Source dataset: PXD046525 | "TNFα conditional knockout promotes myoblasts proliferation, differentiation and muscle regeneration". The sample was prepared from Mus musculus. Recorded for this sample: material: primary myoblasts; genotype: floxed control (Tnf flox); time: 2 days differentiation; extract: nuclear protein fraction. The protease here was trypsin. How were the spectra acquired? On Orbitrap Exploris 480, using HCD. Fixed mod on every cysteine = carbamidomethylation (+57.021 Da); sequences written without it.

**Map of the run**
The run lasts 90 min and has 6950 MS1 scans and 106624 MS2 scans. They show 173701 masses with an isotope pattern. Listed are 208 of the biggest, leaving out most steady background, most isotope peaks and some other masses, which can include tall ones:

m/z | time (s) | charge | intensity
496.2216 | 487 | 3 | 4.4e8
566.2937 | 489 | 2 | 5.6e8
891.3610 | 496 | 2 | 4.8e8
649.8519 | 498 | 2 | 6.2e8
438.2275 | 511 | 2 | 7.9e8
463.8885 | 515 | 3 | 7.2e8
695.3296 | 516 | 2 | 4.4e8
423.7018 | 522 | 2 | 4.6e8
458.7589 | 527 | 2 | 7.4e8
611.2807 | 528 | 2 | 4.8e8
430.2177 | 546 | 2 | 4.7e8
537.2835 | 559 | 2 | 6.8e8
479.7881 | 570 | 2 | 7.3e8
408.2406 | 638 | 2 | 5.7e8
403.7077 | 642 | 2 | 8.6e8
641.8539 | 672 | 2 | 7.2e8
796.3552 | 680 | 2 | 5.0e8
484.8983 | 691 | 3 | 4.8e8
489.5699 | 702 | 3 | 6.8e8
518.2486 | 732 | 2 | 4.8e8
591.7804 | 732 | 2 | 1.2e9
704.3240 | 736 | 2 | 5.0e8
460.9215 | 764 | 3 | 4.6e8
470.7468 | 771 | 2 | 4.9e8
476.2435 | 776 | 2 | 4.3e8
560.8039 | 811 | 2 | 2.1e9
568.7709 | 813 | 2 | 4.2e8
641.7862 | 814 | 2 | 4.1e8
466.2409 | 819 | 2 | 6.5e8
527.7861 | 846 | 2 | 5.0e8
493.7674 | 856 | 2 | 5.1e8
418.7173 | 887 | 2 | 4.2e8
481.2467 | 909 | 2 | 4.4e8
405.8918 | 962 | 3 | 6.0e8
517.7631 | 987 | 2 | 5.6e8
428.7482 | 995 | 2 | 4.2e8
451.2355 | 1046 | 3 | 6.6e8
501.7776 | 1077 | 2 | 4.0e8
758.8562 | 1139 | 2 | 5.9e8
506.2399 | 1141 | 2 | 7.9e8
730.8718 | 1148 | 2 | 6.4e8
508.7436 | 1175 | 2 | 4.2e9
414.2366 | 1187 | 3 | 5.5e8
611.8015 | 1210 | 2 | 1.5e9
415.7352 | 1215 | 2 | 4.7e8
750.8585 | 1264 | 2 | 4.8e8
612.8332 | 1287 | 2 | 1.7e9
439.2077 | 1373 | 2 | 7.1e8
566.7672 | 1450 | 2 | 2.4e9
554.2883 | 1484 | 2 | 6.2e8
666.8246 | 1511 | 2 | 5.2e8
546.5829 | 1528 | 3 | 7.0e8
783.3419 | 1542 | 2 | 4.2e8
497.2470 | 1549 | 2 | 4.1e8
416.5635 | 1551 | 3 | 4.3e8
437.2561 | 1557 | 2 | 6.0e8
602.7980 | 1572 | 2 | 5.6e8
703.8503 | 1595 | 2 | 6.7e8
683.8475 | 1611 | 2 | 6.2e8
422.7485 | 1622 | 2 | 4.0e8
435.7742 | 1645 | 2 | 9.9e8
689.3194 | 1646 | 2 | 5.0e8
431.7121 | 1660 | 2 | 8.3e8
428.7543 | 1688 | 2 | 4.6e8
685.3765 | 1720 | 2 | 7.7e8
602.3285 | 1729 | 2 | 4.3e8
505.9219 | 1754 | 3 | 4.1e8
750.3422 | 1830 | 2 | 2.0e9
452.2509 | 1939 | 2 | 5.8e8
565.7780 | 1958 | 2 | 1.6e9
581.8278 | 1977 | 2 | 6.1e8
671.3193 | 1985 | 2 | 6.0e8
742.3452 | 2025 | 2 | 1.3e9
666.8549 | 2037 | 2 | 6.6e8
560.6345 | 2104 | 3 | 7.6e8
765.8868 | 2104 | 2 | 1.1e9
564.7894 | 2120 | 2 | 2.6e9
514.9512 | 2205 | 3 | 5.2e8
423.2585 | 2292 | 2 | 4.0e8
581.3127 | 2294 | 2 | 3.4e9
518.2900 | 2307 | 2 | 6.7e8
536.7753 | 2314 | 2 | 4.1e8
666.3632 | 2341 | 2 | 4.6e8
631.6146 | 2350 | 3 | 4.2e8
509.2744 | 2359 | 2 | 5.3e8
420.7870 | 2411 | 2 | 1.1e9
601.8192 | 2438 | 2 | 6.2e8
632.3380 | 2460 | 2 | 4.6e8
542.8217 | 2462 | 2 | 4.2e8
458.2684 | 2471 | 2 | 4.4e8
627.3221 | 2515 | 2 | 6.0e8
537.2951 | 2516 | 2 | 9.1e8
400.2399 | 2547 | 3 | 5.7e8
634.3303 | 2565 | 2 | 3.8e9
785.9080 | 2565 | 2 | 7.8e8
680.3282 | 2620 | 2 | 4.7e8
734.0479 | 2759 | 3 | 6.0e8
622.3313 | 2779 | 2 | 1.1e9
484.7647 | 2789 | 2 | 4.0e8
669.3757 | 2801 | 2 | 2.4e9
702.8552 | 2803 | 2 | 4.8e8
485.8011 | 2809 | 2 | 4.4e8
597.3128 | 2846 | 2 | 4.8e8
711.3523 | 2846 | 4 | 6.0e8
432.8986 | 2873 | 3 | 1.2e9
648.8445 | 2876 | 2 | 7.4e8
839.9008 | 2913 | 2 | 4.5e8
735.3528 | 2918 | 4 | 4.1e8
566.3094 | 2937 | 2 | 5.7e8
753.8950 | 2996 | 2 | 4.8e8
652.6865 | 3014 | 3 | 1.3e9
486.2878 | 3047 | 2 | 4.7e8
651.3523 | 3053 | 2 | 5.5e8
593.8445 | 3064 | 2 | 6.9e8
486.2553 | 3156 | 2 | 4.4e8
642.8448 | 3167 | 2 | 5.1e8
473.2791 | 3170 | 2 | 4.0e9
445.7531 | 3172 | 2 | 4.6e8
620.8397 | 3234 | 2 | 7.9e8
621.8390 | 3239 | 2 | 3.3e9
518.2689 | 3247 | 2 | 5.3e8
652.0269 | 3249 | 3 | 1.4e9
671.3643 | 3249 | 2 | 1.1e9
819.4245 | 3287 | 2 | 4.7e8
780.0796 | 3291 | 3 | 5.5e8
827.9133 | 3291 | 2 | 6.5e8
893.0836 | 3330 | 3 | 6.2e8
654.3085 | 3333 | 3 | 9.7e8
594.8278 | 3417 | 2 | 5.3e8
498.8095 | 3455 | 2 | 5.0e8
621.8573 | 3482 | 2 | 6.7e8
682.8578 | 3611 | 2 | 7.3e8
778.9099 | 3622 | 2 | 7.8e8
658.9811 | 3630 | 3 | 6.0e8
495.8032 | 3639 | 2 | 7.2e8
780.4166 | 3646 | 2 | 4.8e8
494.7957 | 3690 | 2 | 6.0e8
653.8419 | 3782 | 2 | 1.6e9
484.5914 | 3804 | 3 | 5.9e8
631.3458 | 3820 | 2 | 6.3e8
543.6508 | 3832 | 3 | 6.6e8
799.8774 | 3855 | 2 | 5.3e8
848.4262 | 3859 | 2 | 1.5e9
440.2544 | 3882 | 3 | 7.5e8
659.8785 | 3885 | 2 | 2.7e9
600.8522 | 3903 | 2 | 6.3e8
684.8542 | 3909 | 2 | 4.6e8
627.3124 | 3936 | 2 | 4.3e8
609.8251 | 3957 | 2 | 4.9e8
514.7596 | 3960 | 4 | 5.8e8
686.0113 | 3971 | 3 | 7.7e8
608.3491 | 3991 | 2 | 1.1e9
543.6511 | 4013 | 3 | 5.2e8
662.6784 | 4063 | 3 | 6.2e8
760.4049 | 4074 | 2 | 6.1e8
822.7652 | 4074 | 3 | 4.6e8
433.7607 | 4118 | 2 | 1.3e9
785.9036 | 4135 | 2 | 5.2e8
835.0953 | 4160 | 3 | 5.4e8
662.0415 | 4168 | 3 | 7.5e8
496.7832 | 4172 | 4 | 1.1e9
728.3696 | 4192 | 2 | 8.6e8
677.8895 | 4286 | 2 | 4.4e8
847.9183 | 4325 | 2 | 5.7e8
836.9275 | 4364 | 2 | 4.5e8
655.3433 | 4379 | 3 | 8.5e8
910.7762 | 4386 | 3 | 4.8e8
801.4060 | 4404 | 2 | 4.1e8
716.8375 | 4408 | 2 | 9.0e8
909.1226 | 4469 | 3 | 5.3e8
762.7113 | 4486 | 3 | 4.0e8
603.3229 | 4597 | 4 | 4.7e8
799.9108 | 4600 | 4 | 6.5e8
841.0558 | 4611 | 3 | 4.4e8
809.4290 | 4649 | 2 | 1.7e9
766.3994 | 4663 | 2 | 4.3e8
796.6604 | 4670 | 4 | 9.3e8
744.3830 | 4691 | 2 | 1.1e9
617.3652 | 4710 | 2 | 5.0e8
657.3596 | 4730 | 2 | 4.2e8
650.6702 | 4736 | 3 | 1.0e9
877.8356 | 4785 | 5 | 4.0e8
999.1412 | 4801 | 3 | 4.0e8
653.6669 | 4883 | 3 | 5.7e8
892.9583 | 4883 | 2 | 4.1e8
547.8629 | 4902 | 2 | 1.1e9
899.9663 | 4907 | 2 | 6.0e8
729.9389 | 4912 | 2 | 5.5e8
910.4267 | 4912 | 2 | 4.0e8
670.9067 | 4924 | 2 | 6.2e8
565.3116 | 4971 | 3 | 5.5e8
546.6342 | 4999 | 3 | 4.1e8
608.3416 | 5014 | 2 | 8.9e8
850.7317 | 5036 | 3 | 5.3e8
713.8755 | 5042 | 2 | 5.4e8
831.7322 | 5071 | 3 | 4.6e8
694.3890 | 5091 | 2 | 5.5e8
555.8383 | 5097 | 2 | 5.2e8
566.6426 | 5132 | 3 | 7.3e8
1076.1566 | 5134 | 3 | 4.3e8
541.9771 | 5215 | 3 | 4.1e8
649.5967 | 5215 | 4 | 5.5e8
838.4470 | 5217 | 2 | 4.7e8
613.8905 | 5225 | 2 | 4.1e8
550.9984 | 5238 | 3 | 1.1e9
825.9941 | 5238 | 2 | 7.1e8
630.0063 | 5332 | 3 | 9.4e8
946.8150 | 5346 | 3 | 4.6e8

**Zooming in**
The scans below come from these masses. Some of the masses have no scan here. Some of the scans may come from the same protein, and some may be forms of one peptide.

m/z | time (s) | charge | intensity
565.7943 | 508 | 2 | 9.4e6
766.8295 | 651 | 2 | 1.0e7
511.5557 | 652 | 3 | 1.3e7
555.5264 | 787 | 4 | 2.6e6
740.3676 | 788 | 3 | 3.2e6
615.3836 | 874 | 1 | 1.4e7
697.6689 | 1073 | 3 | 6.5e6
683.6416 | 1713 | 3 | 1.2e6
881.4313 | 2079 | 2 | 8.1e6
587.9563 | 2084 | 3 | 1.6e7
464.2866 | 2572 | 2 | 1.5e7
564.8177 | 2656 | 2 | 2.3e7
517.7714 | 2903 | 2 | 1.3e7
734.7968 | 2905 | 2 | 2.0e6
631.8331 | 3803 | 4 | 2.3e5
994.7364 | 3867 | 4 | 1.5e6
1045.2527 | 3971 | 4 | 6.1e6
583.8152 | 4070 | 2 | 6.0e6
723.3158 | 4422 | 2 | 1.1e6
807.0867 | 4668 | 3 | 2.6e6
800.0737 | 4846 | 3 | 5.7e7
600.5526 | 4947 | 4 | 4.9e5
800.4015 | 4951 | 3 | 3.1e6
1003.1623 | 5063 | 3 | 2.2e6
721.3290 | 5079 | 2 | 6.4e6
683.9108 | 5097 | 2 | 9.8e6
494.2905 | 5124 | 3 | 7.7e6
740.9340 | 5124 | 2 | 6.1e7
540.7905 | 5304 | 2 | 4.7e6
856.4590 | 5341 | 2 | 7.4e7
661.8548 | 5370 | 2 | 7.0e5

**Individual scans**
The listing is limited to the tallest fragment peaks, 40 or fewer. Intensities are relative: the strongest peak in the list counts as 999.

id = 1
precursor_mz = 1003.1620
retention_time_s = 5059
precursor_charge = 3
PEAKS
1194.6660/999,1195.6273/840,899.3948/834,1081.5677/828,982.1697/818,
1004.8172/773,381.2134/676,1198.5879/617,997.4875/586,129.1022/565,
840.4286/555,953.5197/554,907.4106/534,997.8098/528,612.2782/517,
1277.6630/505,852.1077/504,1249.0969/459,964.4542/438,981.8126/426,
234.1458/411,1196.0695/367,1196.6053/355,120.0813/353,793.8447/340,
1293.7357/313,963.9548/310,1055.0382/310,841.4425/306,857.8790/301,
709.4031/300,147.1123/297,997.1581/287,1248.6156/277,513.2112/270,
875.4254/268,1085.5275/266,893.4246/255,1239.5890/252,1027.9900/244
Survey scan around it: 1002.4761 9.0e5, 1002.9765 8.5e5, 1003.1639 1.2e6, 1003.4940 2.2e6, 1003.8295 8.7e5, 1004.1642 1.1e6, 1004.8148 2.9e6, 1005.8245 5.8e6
Labelled peaks: {"120.0813": "imm. F", "129.1022": "y1-H2O", "147.1123": "y1", "234.1458": "y2", "381.2134": "y3", "513.2112": "b4", "612.2782": "b5", "793.8447": "b14 2+", "840.4286": "y7", "857.8790": "b15 2+", "899.3948": "b8", "907.4106": "b16 2+", "953.5197": "y8", "963.9548": "b17 2+", "964.4542": "b17 2+ iso1", "997.1581": "p-H2O 3+", "997.4875": "p-NH3 3+", "1027.9900": "b18 2+", "1055.0382": "y18 2+", "1081.5677": "y9", "1194.6660": "y10", "1198.5879": "y21 2+", "1249.0969": "b22-NH3 2+", "1293.7357": "y11"}
Putative IDs:
- LM(+15.99)DHVGTEPSMKEDQVIQLMNTIFSK, 90%

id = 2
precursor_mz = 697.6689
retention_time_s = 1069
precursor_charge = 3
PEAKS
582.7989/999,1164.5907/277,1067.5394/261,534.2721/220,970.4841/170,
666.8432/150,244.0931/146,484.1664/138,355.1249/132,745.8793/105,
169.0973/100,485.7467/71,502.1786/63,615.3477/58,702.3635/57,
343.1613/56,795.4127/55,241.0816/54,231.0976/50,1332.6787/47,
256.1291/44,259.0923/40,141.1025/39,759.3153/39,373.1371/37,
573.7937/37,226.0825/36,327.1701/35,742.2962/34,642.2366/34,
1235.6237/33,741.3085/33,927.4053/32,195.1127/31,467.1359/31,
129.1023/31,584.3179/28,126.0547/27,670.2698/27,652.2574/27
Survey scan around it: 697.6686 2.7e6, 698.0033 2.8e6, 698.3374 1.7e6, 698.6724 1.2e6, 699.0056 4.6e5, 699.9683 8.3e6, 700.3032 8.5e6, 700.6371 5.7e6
Labelled peaks: {"129.1023": "y1-H2O", "141.1025": "AP-CO internal", "169.0973": "AP internal", "195.1127": "PP internal", "226.0825": "EN-H2O internal", "231.0976": "a2", "241.0816": "b2-H2O", "244.0931": "EN internal", "256.1291": "SAP internal", "259.0923": "b2", "343.1613": "NEV internal", "355.1249": "b3-H2O", "373.1371": "b3", "484.1664": "b4-H2O", "485.7467": "y8 2+", "502.1786": "b4", "534.2721": "y9 2+", "573.7937": "y10-H2O 2+", "582.7989": "y10 2+", "615.3477": "y5", "666.8432": "y12 2+", "670.2698": "b6-H2O", "702.3635": "y13 2+", "741.3085": "b7-H2O", "742.2962": "b7-NH3", "745.8793": "y14 2+", "759.3153": "b7", "795.4127": "y15 2+", "927.4053": "b9", "970.4841": "y8", "1067.5394": "y9", "1164.5907": "y10", "1235.6237": "y11", "1332.6787": "y12"}
Putative IDs:
- EENEVSAPAPPPEEPNKEK, 99%

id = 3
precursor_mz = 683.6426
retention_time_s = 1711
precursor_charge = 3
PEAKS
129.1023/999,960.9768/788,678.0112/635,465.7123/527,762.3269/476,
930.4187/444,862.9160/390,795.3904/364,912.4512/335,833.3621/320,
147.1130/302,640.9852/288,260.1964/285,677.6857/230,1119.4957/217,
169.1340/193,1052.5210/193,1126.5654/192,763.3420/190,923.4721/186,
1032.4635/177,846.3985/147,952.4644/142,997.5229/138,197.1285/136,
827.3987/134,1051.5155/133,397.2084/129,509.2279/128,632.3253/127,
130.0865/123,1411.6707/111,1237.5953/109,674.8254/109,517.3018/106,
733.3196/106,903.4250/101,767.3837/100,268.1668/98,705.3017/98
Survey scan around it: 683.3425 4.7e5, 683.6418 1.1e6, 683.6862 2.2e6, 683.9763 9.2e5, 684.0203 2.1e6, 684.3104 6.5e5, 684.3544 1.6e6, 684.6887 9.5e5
Labelled peaks: {"129.1023": "y1-H2O", "130.0865": "y1-NH3", "147.1130": "y1", "465.7123": "y9 2+", "509.2279": "y10 2+", "705.3017": "y6", "733.3196": "b6", "762.3269": "y7", "833.3621": "y8", "846.3985": "b7", "903.4250": "b8", "930.4187": "y9", "1032.4635": "b9", "1119.4957": "b10"}
Putative IDs:
- KDSEWSLGESPAGGEEQDK, 99%
Probable co-eluting peptide: KPVAELTEEEKYDQELK/3 at m/z 683.69, with y2 260.1964, y4 517.3018, y5 632.3253, y6 795.3904, b9 997.5229, y8 1052.5210, b10 1126.5654

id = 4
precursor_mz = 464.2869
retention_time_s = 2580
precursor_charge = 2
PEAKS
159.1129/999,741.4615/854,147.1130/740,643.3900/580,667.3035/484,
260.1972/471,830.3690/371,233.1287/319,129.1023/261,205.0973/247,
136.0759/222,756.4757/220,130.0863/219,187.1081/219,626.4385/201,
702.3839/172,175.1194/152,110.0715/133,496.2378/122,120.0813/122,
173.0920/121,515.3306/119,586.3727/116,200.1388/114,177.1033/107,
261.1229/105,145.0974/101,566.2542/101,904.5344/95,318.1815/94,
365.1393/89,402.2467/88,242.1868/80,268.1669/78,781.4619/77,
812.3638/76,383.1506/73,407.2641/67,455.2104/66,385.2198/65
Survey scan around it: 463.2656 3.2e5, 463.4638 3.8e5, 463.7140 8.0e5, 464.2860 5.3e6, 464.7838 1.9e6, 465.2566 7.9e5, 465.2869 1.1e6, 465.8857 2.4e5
Labelled peaks: {"129.1023": "y1-H2O", "130.0863": "y1-NH3", "147.1130": "y1", "159.1129": "a2", "187.1081": "b2", "242.1868": "y2-H2O", "260.1972": "y2", "385.2198": "DLR internal", "626.4385": "y5", "741.4615": "y6", "781.4619": "b7"}
Putative IDs:
- SVDLRPLK, 95%

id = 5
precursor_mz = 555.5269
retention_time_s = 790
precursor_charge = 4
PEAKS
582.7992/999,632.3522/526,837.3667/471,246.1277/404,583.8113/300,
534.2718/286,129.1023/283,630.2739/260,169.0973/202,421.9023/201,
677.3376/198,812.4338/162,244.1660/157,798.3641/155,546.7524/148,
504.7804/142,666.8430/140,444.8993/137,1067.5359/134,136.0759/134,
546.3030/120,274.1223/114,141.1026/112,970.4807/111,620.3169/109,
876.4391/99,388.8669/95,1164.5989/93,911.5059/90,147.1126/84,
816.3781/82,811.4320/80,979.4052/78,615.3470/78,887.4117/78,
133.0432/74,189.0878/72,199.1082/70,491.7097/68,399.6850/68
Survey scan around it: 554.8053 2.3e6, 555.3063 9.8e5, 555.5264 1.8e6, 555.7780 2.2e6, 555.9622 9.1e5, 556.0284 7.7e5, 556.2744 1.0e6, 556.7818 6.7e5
Relative to scan 2, this peptide measures about 128.09 Da heavier. Recurring here: scan 2's y5, y8, y9, y9 2+, y10, y10 2+ and y12 2+. Moved by the same mass: scan 2's b4 to 630.2739 (b5 here), b7 to 887.4117 (b8 here).
Labelled peaks: {"129.1023": "y1-H2O", "147.1126": "y1", "388.8669": "y10 3+", "399.6850": "b7-H2O 2+", "444.8993": "y12 3+", "534.2718": "y9 2+", "582.7992": "y10 2+", "615.3470": "y5", "630.2739": "b5", "666.8430": "y12 2+", "798.3641": "b7-H2O", "816.3781": "b7", "887.4117": "b8", "970.4807": "y8", "1067.5359": "y9", "1164.5989": "y10"}
Putative IDs:
- KEENEVSAPAPPPEEPNKEK, 90%

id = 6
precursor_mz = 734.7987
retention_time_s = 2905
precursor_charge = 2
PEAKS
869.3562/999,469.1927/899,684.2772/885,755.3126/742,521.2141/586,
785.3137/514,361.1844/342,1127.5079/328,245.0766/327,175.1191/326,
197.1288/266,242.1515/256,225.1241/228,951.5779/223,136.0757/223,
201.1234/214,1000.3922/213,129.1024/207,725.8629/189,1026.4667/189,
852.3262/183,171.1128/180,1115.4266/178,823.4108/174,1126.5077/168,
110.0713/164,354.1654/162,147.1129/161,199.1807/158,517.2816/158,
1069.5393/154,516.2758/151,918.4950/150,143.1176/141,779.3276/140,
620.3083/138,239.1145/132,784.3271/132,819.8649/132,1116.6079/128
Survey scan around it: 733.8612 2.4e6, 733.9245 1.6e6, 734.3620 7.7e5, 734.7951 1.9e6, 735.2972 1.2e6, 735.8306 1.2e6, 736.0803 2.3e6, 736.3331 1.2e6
Labelled peaks: {"136.0757": "imm. Y", "175.1191": "y1", "197.1288": "a2", "225.1241": "b2", "245.0766": "ED internal", "354.1654": "b3", "361.1844": "y3", "469.1927": "b4", "521.2141": "y4", "684.2772": "y5", "755.3126": "y6", "785.3137": "b7", "852.3262": "y7-NH3", "869.3562": "y7", "1000.3922": "y8", "1115.4266": "y9"}
Putative IDs:
- (-17.03)-QLEDMNAYCGER, 99%

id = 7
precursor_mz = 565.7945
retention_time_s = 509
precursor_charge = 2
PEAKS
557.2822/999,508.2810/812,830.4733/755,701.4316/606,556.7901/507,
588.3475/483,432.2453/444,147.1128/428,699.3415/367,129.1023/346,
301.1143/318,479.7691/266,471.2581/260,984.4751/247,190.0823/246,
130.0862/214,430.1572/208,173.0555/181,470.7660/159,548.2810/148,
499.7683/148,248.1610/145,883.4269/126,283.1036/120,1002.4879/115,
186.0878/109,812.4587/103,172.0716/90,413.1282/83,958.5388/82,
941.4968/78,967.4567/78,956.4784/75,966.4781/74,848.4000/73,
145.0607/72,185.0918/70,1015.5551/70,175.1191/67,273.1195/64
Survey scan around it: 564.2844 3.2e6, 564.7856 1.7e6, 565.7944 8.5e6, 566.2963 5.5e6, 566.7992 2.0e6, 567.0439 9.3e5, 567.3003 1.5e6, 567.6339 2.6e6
Labelled peaks: {"129.1023": "y1-H2O", "130.0862": "y1-NH3", "145.0607": "a2", "147.1128": "y1", "173.0555": "b2", "185.0918": "PS internal", "186.0878": "GQ internal", "248.1610": "y2", "273.1195": "a3", "283.1036": "b3-H2O", "301.1143": "b3", "413.1282": "b4-NH3", "430.1572": "b4", "432.2453": "y4", "470.7660": "y8-H2O 2+", "471.2581": "y8-NH3 2+", "479.7691": "y8 2+", "499.7683": "y9-NH3 2+", "508.2810": "y9 2+", "556.7901": "p-H2O 2+", "557.2822": "p-NH3 2+", "588.3475": "y5", "699.3415": "b6", "701.4316": "y6", "812.4587": "y7-H2O", "830.4733": "y7", "883.4269": "b8", "941.4968": "y8-NH3", "956.4784": "a9", "958.5388": "y8", "967.4567": "b9-NH3", "984.4751": "b9", "1015.5551": "y9"}
Putative IDs:
- N(+0.98)GQEIRPSTK, 99%

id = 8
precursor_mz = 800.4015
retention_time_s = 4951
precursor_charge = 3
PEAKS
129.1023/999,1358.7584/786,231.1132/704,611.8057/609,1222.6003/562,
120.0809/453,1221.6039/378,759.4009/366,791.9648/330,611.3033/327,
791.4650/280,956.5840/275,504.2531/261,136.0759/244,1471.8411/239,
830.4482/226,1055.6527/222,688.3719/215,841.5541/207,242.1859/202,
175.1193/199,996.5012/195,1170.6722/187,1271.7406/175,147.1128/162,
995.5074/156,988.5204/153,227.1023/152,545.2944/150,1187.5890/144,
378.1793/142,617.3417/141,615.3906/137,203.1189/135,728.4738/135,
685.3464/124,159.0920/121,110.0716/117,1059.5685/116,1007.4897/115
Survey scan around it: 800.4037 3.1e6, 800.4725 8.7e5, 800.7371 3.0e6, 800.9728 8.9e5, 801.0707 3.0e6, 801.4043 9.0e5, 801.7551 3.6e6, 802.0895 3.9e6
Labelled peaks: {"120.0809": "imm. F", "175.1193": "y1", "227.1023": "b2-NH3", "504.2531": "y4", "617.3417": "y5", "688.3719": "y6", "759.4009": "y7", "830.4482": "y8", "988.5204": "y10", "996.5012": "y20-NH3 2+", "1059.5685": "y11"}
Putative IDs:
- KN(+0.98)FESLSEAFSVASAAAALSQNR, 75%

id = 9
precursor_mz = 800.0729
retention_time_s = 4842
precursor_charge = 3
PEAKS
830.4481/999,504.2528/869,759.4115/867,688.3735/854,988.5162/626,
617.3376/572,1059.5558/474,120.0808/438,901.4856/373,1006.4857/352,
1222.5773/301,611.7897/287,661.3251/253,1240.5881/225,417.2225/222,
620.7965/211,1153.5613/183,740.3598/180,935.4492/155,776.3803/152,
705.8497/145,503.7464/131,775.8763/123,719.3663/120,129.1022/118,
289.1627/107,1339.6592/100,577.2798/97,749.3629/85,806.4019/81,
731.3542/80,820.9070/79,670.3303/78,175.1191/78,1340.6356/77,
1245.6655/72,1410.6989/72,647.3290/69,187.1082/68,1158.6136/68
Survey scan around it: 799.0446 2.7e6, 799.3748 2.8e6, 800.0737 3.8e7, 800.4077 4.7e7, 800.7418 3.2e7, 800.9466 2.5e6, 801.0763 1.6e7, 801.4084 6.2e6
Labelled peaks: {"120.0808": "imm. F", "175.1191": "y1", "187.1082": "SV internal", "289.1627": "y2", "417.2225": "y3", "503.7464": "b9 2+", "504.2528": "y4", "577.2798": "b10 2+", "611.7897": "b11-H2O 2+", "617.3376": "y5", "620.7965": "b11 2+", "661.3251": "b12-H2O 2+", "670.3303": "b12 2+", "688.3735": "y6", "705.8497": "b13 2+", "719.3663": "b6", "740.3598": "b14-H2O 2+", "749.3629": "b14 2+", "759.4115": "y7", "775.8763": "b15-H2O 2+", "776.3803": "b15-H2O 2+ iso1", "806.4019": "b7", "830.4481": "y8", "901.4856": "y9", "935.4492": "b8", "988.5162": "y10", "1006.4857": "b9", "1059.5558": "y11", "1153.5613": "b10", "1158.6136": "y12", "1222.5773": "b11-H2O", "1240.5881": "b11", "1245.6655": "y13", "1339.6592": "b12", "1410.6989": "b13"}
Putative IDs:
- KNFESLSEAFSVASAAAALSQNR, 99%

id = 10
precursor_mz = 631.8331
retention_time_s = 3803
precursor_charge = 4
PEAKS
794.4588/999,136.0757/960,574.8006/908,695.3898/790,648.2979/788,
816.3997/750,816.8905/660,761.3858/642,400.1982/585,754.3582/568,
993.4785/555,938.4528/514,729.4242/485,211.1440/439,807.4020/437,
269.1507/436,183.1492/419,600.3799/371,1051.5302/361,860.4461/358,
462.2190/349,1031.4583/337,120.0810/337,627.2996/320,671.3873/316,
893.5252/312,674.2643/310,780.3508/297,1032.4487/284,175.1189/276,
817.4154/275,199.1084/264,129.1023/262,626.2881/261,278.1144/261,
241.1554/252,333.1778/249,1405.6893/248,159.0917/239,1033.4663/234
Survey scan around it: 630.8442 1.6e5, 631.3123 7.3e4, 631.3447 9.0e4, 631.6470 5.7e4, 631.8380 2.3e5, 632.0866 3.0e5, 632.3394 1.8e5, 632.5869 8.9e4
Labelled peaks: {"136.0757": "imm. Y", "175.1189": "y1", "400.1982": "b3", "600.3799": "y5", "695.3898": "b6", "729.4242": "y6", "794.4588": "b7", "807.4020": "y15-H2O 2+", "816.3997": "y15 2+", "893.5252": "b8", "1405.6893": "y13"}
Putative IDs:
- YHVPVVVVPEGSTSDTQEQAILR, 90%
Probable co-eluting peptide: DHPYIQYNVLWEEGK/3 at m/z 630.97, with y3 333.1778, y4 462.2190, y5 648.2979, y6 761.3858, y7 860.4461, b8 1031.4583

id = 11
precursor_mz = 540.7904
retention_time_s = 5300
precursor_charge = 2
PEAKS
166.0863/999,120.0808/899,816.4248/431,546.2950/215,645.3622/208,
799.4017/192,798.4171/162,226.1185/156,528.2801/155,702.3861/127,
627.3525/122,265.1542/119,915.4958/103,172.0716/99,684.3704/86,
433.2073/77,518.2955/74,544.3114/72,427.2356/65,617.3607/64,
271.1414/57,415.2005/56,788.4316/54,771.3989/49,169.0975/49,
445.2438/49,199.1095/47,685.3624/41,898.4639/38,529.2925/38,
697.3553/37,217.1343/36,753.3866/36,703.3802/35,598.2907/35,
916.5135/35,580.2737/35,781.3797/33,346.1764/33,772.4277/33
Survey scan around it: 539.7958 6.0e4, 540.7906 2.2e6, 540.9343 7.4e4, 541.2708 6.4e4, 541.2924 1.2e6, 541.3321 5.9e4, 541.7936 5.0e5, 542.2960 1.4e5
Labelled peaks: {"120.0808": "imm. F", "166.0863": "y1", "172.0716": "GN internal", "199.1095": "b2", "265.1542": "y2", "271.1414": "VGN internal", "346.1764": "b3", "415.2005": "b4-H2O", "433.2073": "b4", "445.2438": "PFSL internal", "518.2955": "a5", "528.2801": "b5-H2O", "544.3114": "PFSLV internal", "546.2950": "b5", "627.3525": "b6-H2O", "645.3622": "b6", "684.3704": "b7-H2O", "702.3861": "b7", "788.4316": "a8", "798.4171": "b8-H2O", "799.4017": "b8-NH3", "816.4248": "b8", "898.4639": "b9-NH3", "915.4958": "b9"}
Putative IDs:
- TPFSLVGNVF, 99%

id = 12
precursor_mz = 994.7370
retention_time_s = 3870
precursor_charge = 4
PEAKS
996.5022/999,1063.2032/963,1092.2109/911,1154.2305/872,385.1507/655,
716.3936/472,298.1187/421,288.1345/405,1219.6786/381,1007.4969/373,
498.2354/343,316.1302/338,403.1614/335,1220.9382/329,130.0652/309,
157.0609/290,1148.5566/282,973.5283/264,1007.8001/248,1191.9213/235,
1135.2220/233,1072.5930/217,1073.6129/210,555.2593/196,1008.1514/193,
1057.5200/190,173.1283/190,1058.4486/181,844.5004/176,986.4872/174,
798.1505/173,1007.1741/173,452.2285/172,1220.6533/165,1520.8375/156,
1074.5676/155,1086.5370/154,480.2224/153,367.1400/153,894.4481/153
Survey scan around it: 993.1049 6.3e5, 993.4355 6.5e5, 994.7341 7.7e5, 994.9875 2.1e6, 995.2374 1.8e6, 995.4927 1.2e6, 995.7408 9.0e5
Labelled peaks: {"288.1345": "a2", "298.1187": "b2-H2O", "316.1302": "b2", "385.1507": "b3-H2O", "403.1614": "b3", "498.2354": "b4-H2O", "555.2593": "b5-H2O", "716.3936": "y7", "844.5004": "y8", "973.5283": "y9", "1007.1741": "y28 3+", "1063.2032": "y30 3+", "1072.5930": "y10", "1074.5676": "y20 2+", "1092.2109": "y31 3+", "1135.2220": "y32 3+", "1154.2305": "y33 3+", "1191.9213": "y34 3+", "1219.6786": "y11", "1220.9382": "y35 3+", "1520.8375": "y14"}
Putative IDs:
- EWSLGESPAGGEEQDKQNANSQLSTLFVEKPQTGSVK, 90%

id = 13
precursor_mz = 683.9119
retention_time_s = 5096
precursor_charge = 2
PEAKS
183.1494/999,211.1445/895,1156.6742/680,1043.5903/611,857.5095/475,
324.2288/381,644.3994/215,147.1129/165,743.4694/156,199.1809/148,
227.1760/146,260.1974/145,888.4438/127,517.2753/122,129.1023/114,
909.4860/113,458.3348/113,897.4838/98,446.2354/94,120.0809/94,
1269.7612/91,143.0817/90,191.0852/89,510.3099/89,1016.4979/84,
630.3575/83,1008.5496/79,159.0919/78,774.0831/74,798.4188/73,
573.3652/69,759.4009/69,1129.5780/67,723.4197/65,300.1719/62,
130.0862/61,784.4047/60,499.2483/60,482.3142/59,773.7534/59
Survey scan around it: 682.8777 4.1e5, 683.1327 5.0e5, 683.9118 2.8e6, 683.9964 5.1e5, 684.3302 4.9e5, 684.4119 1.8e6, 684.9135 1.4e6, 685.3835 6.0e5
Labelled peaks: {"129.1023": "y1-H2O", "130.0862": "y1-NH3", "147.1129": "y1", "159.0919": "imm. W", "183.1494": "a2", "199.1809": "IL-CO internal", "211.1445": "b2", "227.1760": "IL internal", "260.1974": "y2", "300.1719": "LW internal", "324.2288": "b3", "458.3348": "y4", "482.3142": "a4", "510.3099": "b4", "573.3652": "y5", "644.3994": "y6", "723.4197": "b6", "743.4694": "y7", "857.5095": "y8", "909.4860": "b8", "1008.5496": "b9", "1043.5903": "y9", "1156.6742": "y10", "1269.7612": "y11"}
Putative IDs:
- PILWNVADVVIK, 99%

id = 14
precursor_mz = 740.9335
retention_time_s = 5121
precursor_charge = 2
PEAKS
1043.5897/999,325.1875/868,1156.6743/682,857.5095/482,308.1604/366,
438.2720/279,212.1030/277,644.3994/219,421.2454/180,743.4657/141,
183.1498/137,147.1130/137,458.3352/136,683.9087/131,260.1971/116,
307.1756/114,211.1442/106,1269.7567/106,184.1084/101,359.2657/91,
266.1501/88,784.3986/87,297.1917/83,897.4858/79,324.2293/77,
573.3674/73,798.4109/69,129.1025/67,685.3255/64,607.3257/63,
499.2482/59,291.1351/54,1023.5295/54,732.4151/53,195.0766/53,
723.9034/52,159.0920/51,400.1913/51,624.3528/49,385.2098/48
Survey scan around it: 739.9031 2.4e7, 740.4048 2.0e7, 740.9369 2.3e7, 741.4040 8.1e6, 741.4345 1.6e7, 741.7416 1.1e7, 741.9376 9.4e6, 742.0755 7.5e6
Against scan 13, the neutral mass is about 114.04 Da heavier. Recurring here: that scan's y4, y5, y6, y7, y8, y9, y10 and y11. Shifted by that mass: scan 13's b2 to 325.1875 (b3 here), b3 to 438.2720 (b4 here), b4 to 624.3528 (b5 here), b8 to 1023.5295 (b9 here).
Labelled peaks: {"129.1025": "y1-H2O", "147.1130": "y1", "159.0920": "imm. W", "183.1498": "PI-CO internal", "184.1084": "a2", "195.0766": "b2-NH3", "211.1442": "PI internal", "212.1030": "b2", "260.1971": "y2", "297.1917": "a3", "307.1756": "b3-H2O", "308.1604": "b3-NH3", "324.2293": "PIL internal", "325.1875": "b3", "359.2657": "y3", "385.2098": "VADV internal", "421.2454": "b4-NH3", "438.2720": "b4", "458.3352": "y4", "573.3674": "y5", "607.3257": "b5-NH3", "624.3528": "b5", "644.3994": "y6", "683.9087": "y12 2+", "732.4151": "p-NH3 2+", "743.4657": "y7", "857.5095": "y8", "1023.5295": "b9", "1043.5897": "y9", "1156.6743": "y10", "1269.7567": "y11"}
Putative IDs:
- NPILWNVADVVIK, 99%

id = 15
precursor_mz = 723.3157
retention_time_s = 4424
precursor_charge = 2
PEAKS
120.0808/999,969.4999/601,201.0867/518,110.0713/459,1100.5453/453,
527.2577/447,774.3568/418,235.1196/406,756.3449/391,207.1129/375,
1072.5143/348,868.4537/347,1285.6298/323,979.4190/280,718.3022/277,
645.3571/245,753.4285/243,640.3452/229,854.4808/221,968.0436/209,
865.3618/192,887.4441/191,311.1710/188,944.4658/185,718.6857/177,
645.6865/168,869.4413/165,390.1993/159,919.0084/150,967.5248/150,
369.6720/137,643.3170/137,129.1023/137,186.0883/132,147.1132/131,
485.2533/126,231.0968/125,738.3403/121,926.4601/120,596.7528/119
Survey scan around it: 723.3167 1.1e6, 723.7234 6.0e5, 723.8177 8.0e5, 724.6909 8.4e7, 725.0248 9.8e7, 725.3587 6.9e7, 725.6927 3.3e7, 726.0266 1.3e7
Labelled peaks: {"120.0808": "imm. F", "201.0867": "y2-H2O", "311.1710": "b3", "718.3022": "b6", "865.3618": "b7", "979.4190": "b8"}
Putative IDs:
- NPVYEDFNFTEA, 70%

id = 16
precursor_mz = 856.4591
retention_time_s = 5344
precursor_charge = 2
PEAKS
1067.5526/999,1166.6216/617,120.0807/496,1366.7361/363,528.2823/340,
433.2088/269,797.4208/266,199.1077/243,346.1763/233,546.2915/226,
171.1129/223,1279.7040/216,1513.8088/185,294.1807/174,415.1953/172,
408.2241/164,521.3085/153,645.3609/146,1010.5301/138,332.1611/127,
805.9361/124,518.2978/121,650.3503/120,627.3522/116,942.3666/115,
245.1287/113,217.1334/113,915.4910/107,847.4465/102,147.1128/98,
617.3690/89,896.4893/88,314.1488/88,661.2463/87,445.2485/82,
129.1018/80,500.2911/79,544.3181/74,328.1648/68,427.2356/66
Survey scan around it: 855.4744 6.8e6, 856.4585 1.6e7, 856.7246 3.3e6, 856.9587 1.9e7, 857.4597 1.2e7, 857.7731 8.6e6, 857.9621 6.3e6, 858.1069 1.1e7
Relative to scan 11, the neutral mass is about 631.34 Da heavier. The peaks in common include that scan's b2, b3, b4, b5, b6 and b9. Shifted by that mass: scan 11's y1 to 797.4208 (y6 here), y2 to 896.4893 (y7 here).
Labelled peaks: {"120.0807": "imm. F", "129.1018": "y1-H2O", "147.1128": "y1", "171.1129": "a2", "199.1077": "b2", "217.1334": "PF-CO internal", "245.1287": "PF internal", "294.1807": "y2", "314.1488": "PFS-H2O internal", "328.1648": "b3-H2O", "332.1611": "PFS internal", "346.1763": "b3", "408.2241": "y3", "415.1953": "b4-H2O", "433.2088": "b4", "518.2978": "a5", "521.3085": "y4", "528.2823": "b5-H2O", "546.2915": "b5", "617.3690": "a6", "627.3522": "b6-H2O", "645.3609": "b6", "650.3503": "y5", "797.4208": "y6", "805.9361": "y14 2+", "847.4465": "p-H2O 2+", "896.4893": "y7", "915.4910": "b9", "1010.5301": "y8", "1067.5526": "y9", "1166.6216": "y10", "1279.7040": "y11", "1366.7361": "y12", "1513.8088": "y13"}
Putative IDs:
- TPFSLVGNVFELNFK, 99%

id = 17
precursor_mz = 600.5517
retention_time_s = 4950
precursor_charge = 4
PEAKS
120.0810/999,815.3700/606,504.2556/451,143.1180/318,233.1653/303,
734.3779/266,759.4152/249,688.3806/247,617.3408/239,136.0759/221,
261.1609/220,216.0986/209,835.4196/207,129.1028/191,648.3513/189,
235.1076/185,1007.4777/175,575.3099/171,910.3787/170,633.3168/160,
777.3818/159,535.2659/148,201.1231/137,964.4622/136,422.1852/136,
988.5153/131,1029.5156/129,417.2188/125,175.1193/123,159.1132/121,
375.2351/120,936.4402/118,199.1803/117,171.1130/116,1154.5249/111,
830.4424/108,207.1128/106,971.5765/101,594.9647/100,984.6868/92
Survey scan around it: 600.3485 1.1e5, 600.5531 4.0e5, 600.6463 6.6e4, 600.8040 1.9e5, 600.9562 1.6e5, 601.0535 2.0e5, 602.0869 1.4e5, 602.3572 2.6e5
Against scan 9, this peptide measures about 0.98 Da heavier. The peaks in common include that scan's y1, y3, y4, y5, y6, y7, y8 and y10. Shifted by that mass: that scan's b8 to 936.4402, b9 to 1007.4777, b10 to 1154.5249.
Labelled peaks: {"120.0810": "imm. F", "175.1193": "y1", "417.2188": "y3", "504.2556": "y4", "617.3408": "y5", "688.3806": "y6", "759.4152": "y7", "830.4424": "y8", "936.4402": "b8", "988.5153": "y10", "1007.4777": "b9", "1154.5249": "b10"}
Putative IDs:
- KN(+0.98)FESLSEAFSVASAAAALSQNR, 90%

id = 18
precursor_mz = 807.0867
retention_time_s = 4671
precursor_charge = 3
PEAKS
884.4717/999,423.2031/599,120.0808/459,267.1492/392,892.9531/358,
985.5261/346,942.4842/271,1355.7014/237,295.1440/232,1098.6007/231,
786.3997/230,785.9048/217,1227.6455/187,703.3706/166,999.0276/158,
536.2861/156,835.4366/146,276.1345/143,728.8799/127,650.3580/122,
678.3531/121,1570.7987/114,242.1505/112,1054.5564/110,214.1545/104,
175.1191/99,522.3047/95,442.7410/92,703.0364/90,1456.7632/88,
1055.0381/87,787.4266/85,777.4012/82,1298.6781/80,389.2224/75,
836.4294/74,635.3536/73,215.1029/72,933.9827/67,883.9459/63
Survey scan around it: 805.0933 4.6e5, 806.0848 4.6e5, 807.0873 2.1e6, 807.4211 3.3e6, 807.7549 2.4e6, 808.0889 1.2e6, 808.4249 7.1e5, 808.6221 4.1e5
Labelled peaks: {"120.0808": "imm. F", "175.1191": "y1", "214.1545": "QL-CO internal", "215.1029": "VD internal", "242.1505": "QL internal", "267.1492": "a2", "276.1345": "FQ internal", "295.1440": "b2", "423.2031": "b3", "442.7410": "y7 2+", "522.3047": "y4", "536.2861": "b4", "635.3536": "b5", "650.3580": "y5", "678.3531": "y12 2+", "728.8799": "y13 2+", "777.4012": "y14-NH3 2+", "785.9048": "y14 2+", "786.3997": "y14 2+ iso1", "787.4266": "y6", "835.4366": "y15 2+", "883.9459": "y16-H2O 2+", "884.4717": "y7", "892.9531": "y16 2+", "933.9827": "y17-NH3 2+", "942.4842": "y17 2+", "985.5261": "y8", "999.0276": "y18 2+", "1054.5564": "y19-NH3 2+", "1098.6007": "y9", "1227.6455": "y10", "1298.6781": "y11", "1355.7014": "y12", "1456.7632": "y13", "1570.7987": "y14"}
Putative IDs:
- FFQLVDVNTGAELTPHQTFVR, 99%

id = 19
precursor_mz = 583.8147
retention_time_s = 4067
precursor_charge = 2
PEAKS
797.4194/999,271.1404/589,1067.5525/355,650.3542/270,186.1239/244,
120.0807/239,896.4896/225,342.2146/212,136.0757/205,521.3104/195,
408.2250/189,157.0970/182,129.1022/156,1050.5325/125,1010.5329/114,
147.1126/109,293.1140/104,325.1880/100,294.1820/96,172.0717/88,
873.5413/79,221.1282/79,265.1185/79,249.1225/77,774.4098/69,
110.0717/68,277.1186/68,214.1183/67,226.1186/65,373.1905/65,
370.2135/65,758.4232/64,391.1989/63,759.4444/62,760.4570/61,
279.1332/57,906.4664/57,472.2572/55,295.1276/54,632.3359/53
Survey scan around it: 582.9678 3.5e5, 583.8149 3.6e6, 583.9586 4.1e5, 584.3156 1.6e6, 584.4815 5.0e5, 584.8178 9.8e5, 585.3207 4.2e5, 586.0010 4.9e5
Against scan 16, this peptide measures about 545.29 Da lighter. Recurring here: that scan's y2, y3, y4, y5, y6, y7, y8 and y9.
Labelled peaks: {"120.0807": "imm. F", "129.1022": "a2", "147.1126": "y1", "157.0970": "b2", "172.0717": "GN internal", "186.1239": "NV-CO internal", "214.1183": "NV internal", "249.1225": "FE-CO internal", "271.1404": "b3", "277.1186": "FE internal", "294.1820": "y2", "342.2146": "a4", "370.2135": "b4", "391.1989": "y3-NH3", "408.2250": "y3", "521.3104": "y4", "632.3359": "y5-H2O", "650.3542": "y5", "797.4194": "y6", "896.4896": "y7", "1010.5329": "y8", "1050.5325": "y9-NH3", "1067.5525": "y9"}
Putative IDs:
- VGNVFELNFK, 99%

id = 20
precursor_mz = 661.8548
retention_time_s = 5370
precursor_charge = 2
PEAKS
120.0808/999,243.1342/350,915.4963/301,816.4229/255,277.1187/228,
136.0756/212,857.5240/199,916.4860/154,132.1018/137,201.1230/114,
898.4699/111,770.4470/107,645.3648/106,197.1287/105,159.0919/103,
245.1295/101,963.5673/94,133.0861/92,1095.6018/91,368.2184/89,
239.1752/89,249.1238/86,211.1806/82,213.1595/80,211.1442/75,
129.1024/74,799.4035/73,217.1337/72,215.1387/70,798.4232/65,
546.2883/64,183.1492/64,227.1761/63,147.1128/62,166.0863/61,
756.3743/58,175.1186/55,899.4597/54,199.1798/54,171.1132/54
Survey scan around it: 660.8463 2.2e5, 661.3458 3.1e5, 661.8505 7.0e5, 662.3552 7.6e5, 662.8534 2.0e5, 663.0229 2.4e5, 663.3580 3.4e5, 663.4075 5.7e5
Against scan 11, this peptide measures about 242.13 Da heavier. Shared peaks include scan 11's b5, b6, b8 and b9.
Labelled peaks: {"120.0808": "imm. F", "132.1018": "y1", "171.1132": "a2", "201.1230": "SL internal", "213.1595": "LV internal", "217.1337": "PF-CO internal", "243.1342": "y2-H2O", "245.1295": "PF internal", "249.1238": "FE-CO internal", "277.1187": "FE internal", "546.2883": "b5", "645.3648": "b6", "798.4232": "b8-H2O", "799.4035": "b8-NH3", "816.4229": "b8", "898.4699": "b9-NH3", "915.4963": "b9"}
Putative IDs:
- TPFSLVGNVFEL, 90%

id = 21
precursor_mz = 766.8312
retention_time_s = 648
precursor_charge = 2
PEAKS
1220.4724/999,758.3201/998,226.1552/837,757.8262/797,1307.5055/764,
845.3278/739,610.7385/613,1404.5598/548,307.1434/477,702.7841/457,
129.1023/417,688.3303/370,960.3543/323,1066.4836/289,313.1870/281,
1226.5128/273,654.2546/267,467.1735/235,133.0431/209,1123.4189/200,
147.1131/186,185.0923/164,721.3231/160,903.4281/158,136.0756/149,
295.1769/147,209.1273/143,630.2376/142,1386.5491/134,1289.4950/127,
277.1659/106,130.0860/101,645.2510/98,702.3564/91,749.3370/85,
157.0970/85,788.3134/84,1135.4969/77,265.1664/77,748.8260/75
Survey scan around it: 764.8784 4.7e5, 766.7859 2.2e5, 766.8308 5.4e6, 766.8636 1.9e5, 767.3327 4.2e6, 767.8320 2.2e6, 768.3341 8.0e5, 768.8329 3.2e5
Labelled peaks: {"129.1023": "y1-H2O", "130.0860": "y1-NH3", "133.0431": "imm. C(cam)", "136.0756": "imm. Y", "147.1131": "y1", "157.0970": "PS-CO internal", "185.0923": "PS internal", "209.1273": "b2-NH3", "226.1552": "b2", "295.1769": "b3-H2O", "307.1434": "y2", "313.1870": "b3", "467.1735": "y3", "610.7385": "y10 2+", "630.2376": "y4", "645.2510": "y11-H2O 2+", "654.2546": "y11 2+", "688.3303": "b6", "702.7841": "y12 2+", "757.8262": "p-H2O 2+", "758.3201": "p-NH3 2+", "788.3134": "y6", "845.3278": "y7", "903.4281": "b9", "960.3543": "y8", "1066.4836": "b10", "1123.4189": "y9", "1220.4724": "y10", "1226.5128": "b11", "1289.4950": "y11-H2O", "1307.5055": "y11", "1386.5491": "b12", "1404.5598": "y12"}
Putative IDs:
- KPSPYDGGTYCCK, 99%

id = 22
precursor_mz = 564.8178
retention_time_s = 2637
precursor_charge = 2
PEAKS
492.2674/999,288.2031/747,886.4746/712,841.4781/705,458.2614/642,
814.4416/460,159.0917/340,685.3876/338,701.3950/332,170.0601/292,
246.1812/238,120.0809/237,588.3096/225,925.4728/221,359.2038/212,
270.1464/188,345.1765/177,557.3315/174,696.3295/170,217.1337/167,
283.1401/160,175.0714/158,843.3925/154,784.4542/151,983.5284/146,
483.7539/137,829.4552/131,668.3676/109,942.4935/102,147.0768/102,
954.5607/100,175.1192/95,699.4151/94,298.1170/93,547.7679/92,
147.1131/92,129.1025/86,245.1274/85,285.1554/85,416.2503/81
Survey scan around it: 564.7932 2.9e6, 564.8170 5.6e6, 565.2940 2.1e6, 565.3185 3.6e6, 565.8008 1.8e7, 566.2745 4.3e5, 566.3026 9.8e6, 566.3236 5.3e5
Labelled peaks: {"129.1025": "y1-H2O", "147.0768": "a2", "147.1131": "y1", "175.0714": "b2", "246.1812": "y2", "270.1464": "b3-H2O", "285.1554": "GVQ internal", "345.1765": "b4", "458.2614": "y4", "557.3315": "y5", "668.3676": "y6-NH3", "685.3876": "y6", "784.4542": "y7", "841.4781": "y8", "954.5607": "y9"}
Putative IDs:
- SSLGVQVPDVK, 99%

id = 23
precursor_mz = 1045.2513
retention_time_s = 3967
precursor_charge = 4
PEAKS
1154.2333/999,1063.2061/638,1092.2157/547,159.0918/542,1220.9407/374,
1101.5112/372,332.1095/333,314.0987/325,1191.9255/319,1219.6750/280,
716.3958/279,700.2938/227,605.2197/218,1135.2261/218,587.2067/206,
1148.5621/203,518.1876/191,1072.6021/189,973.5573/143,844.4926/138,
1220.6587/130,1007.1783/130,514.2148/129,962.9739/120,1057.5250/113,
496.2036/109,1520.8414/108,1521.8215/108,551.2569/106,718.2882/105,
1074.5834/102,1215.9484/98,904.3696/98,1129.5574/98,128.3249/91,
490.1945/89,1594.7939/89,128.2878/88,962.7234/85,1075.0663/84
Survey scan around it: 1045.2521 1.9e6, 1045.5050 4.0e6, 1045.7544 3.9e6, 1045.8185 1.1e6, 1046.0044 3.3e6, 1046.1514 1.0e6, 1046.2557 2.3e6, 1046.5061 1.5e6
Relative to scan 12, this peptide measures about 202.06 Da heavier. Recurring here: that scan's y20 2+, y28 3+, y30 3+, y31 3+, y32 3+, y33 3+, y34 3+ and y35 3+. Shifted by that mass: that scan's b2 to 518.1876 (b4 here), b3 to 605.2197 (b5 here).
Labelled peaks: {"159.0918": "imm. W", "314.0987": "b3-H2O", "332.1095": "b3", "490.1945": "a4", "518.1876": "b4", "587.2067": "b5-H2O", "605.2197": "b5", "700.2938": "b6-H2O", "716.3958": "y7", "844.4926": "y8", "904.3696": "b8", "1007.1783": "y28 3+", "1063.2061": "y30 3+", "1072.6021": "y10", "1074.5834": "y20 2+", "1092.2157": "y31 3+", "1135.2261": "y32 3+", "1154.2333": "y33 3+", "1191.9255": "y34 3+", "1219.6750": "y11", "1220.9407": "y35 3+", "1520.8414": "y14"}
Putative IDs:
- DSEWSLGESPAGGEEQDKQNANSQLSTLFVEKPQTGSVK, 90%

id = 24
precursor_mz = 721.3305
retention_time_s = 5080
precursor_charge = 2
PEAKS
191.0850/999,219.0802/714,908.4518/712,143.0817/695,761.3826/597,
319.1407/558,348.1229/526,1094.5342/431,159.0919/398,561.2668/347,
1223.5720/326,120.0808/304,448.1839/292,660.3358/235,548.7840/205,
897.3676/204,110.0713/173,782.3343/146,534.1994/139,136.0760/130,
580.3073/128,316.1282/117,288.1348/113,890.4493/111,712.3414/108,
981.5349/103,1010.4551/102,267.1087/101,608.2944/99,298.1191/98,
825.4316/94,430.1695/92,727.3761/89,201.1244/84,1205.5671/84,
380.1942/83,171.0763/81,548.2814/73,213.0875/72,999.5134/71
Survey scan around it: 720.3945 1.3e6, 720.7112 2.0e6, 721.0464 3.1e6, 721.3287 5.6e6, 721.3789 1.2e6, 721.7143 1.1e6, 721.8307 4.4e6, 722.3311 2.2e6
Labelled peaks: {"110.0713": "imm. H", "120.0808": "imm. F", "136.0760": "imm. Y", "159.0919": "imm. W", "191.0850": "a2", "201.1244": "TV internal", "219.0802": "b2", "267.1087": "EH internal", "288.1348": "EW-CO internal", "298.1191": "EW-H2O internal", "316.1282": "EW internal", "319.1407": "y2", "348.1229": "b3", "380.1942": "IEH internal", "430.1695": "y3-H2O", "448.1839": "y3", "534.1994": "b4", "561.2668": "y4", "660.3358": "y5", "761.3826": "y6", "890.4493": "y7-H2O", "908.4518": "y7", "1094.5342": "y8", "1205.5671": "y9-H2O", "1223.5720": "y9"}
Putative IDs:
- SMEWFTVIEHY, 99%

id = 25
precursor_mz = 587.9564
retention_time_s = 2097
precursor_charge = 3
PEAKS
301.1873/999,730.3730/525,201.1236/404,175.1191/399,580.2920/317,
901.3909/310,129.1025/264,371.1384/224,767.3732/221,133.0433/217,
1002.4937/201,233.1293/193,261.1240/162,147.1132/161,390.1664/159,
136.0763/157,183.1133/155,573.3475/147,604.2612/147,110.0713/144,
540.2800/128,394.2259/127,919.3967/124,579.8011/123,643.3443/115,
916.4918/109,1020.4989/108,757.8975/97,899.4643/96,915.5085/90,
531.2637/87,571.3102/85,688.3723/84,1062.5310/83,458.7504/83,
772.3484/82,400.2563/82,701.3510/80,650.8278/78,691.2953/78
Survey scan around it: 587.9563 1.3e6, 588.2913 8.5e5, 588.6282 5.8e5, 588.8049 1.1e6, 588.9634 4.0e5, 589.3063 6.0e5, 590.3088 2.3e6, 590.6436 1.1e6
Labelled peaks: {"129.1025": "y1-H2O", "133.0433": "imm. C(cam)", "147.1132": "y1", "201.1236": "a2", "301.1873": "y3", "371.1384": "b3-H2O", "400.2563": "y4", "531.2637": "LKCE internal", "643.3443": "y6", "730.3730": "y7", "767.3732": "y13 2+", "772.3484": "b6-H2O", "901.3909": "b7-H2O", "919.3967": "b7"}
Putative IDs:
- EVCLKCEISENVPGK, 99%

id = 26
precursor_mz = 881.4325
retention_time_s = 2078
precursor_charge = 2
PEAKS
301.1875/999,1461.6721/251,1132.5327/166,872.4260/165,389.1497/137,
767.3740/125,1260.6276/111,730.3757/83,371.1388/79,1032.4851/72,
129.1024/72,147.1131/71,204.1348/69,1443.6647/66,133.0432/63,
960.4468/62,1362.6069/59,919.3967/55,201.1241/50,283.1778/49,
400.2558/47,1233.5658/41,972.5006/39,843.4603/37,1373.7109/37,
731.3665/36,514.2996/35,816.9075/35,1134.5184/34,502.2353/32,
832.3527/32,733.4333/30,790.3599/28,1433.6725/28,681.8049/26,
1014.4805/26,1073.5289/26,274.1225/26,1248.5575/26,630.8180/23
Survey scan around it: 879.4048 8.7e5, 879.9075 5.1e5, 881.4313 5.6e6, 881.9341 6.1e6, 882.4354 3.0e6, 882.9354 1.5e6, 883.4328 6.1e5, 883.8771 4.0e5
Same neutral mass as scan 25, in a different charge state and at about the same time. The peaks in common include scan 25's b7, y1, y3, y4, y7 and y13 2+.
Labelled peaks: {"129.1024": "y1-H2O", "133.0432": "imm. C(cam)", "147.1131": "y1", "201.1241": "a2", "204.1348": "y2", "274.1225": "CL internal", "283.1778": "y3-H2O", "301.1875": "y3", "371.1388": "b3-H2O", "389.1497": "b3", "400.2558": "y4", "502.2353": "b4", "514.2996": "y5", "630.8180": "y11 2+", "681.8049": "b11 2+", "730.3757": "y7", "767.3740": "y13 2+", "790.3599": "b6", "816.9075": "y14 2+", "843.4603": "y8", "872.4260": "p-H2O 2+", "919.3967": "b7", "972.5006": "y9", "1014.4805": "b8-H2O", "1032.4851": "b8", "1132.5327": "y10", "1248.5575": "b10", "1260.6276": "y11", "1362.6069": "b11", "1373.7109": "y12", "1433.6725": "a12", "1443.6647": "b12-H2O", "1461.6721": "b12"}
Putative IDs:
- EVCLKCEISENVPGK, 99%

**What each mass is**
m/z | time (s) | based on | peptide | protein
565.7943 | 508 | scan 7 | N(+0.98)GQEIRPSTK | Mybpc1
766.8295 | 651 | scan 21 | KPSPYDGGTYCCK | Mybpc1
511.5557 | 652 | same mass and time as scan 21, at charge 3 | KPSPYDGGTYCCK | Mybpc1
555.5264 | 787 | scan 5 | KEENEVSAPAPPPEEPNKEK | Mybpc1
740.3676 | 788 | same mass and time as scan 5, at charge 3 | KEENEVSAPAPPPEEPNKEK | Mybpc1
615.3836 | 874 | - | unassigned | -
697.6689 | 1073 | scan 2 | EENEVSAPAPPPEEPNKEK | Mybpc1
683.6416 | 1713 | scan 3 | KDSEWSLGESPAGGEEQDK | a variant or close relative of Mybpc1
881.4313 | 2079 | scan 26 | EVCLKCEISENVPGK | Mybpc1
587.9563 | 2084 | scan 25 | EVCLKCEISENVPGK | Mybpc1
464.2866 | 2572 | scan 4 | SVDLRPLK | Mybpc1
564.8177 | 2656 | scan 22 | SSLGVQVPDVK | Rpn2
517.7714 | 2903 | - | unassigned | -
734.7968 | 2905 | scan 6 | (-17.03)-QLEDMNAYCGER | Mybpc1
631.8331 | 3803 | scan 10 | YHVPVVVVPEGSTSDTQEQAILR | Rpn2
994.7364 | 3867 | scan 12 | EWSLGESPAGGEEQDKQNANSQLSTLFVEKPQTGSVK | Mybpc1
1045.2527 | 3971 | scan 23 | DSEWSLGESPAGGEEQDKQNANSQLSTLFVEKPQTGSVK | a variant or close relative of Mybpc1
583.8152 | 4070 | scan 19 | VGNVFELNFK | Rpn2
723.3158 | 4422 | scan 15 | NPVYEDFNFTEA (uncertain) | Mybpc1, if the peptide is right
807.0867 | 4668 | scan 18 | FFQLVDVNTGAELTPHQTFVR | Rpn2
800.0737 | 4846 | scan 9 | KNFESLSEAFSVASAAAALSQNR | Rpn2
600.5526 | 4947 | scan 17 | KN(+0.98)FESLSEAFSVASAAAALSQNR | Rpn2
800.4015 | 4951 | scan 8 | KN(+0.98)FESLSEAFSVASAAAALSQNR (uncertain) | Rpn2, if the peptide is right
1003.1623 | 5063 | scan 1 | LM(+15.99)DHVGTEPSMKEDQVIQLMNTIFSK | Rpn2
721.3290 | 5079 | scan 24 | SMEWFTVIEHY | Mybpc1
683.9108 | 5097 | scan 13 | PILWNVADVVIK | Rpn2
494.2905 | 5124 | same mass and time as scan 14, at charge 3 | NPILWNVADVVIK | Rpn2
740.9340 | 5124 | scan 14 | NPILWNVADVVIK | Rpn2
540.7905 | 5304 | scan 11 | TPFSLVGNVF | Rpn2
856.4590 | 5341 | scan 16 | TPFSLVGNVFELNFK | Rpn2
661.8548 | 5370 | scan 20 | TPFSLVGNVFEL | Rpn2

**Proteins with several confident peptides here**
- Scans 1, 9, 10, 11, 13, 14, 16, 17, 18, 19, 20 and 22: 11 peptides of Dolichyl-diphosphooligosaccharide--protein glycosyltransferase subunit 2 (Rpn2, Q9DBG6). These scans cover residues 59-69, 218-289, 323-337, 417-437 and 492-504 of its 631 residues. Scan 8 may belong here too.
- Scans 2, 3, 4, 5, 6, 7, 12, 21, 23, 24, 25 and 26: 11 peptides of Myosin-binding protein C, slow-type (Mybpc1, Q6P6L5) or of its close relatives. Scan 15 may belong here too.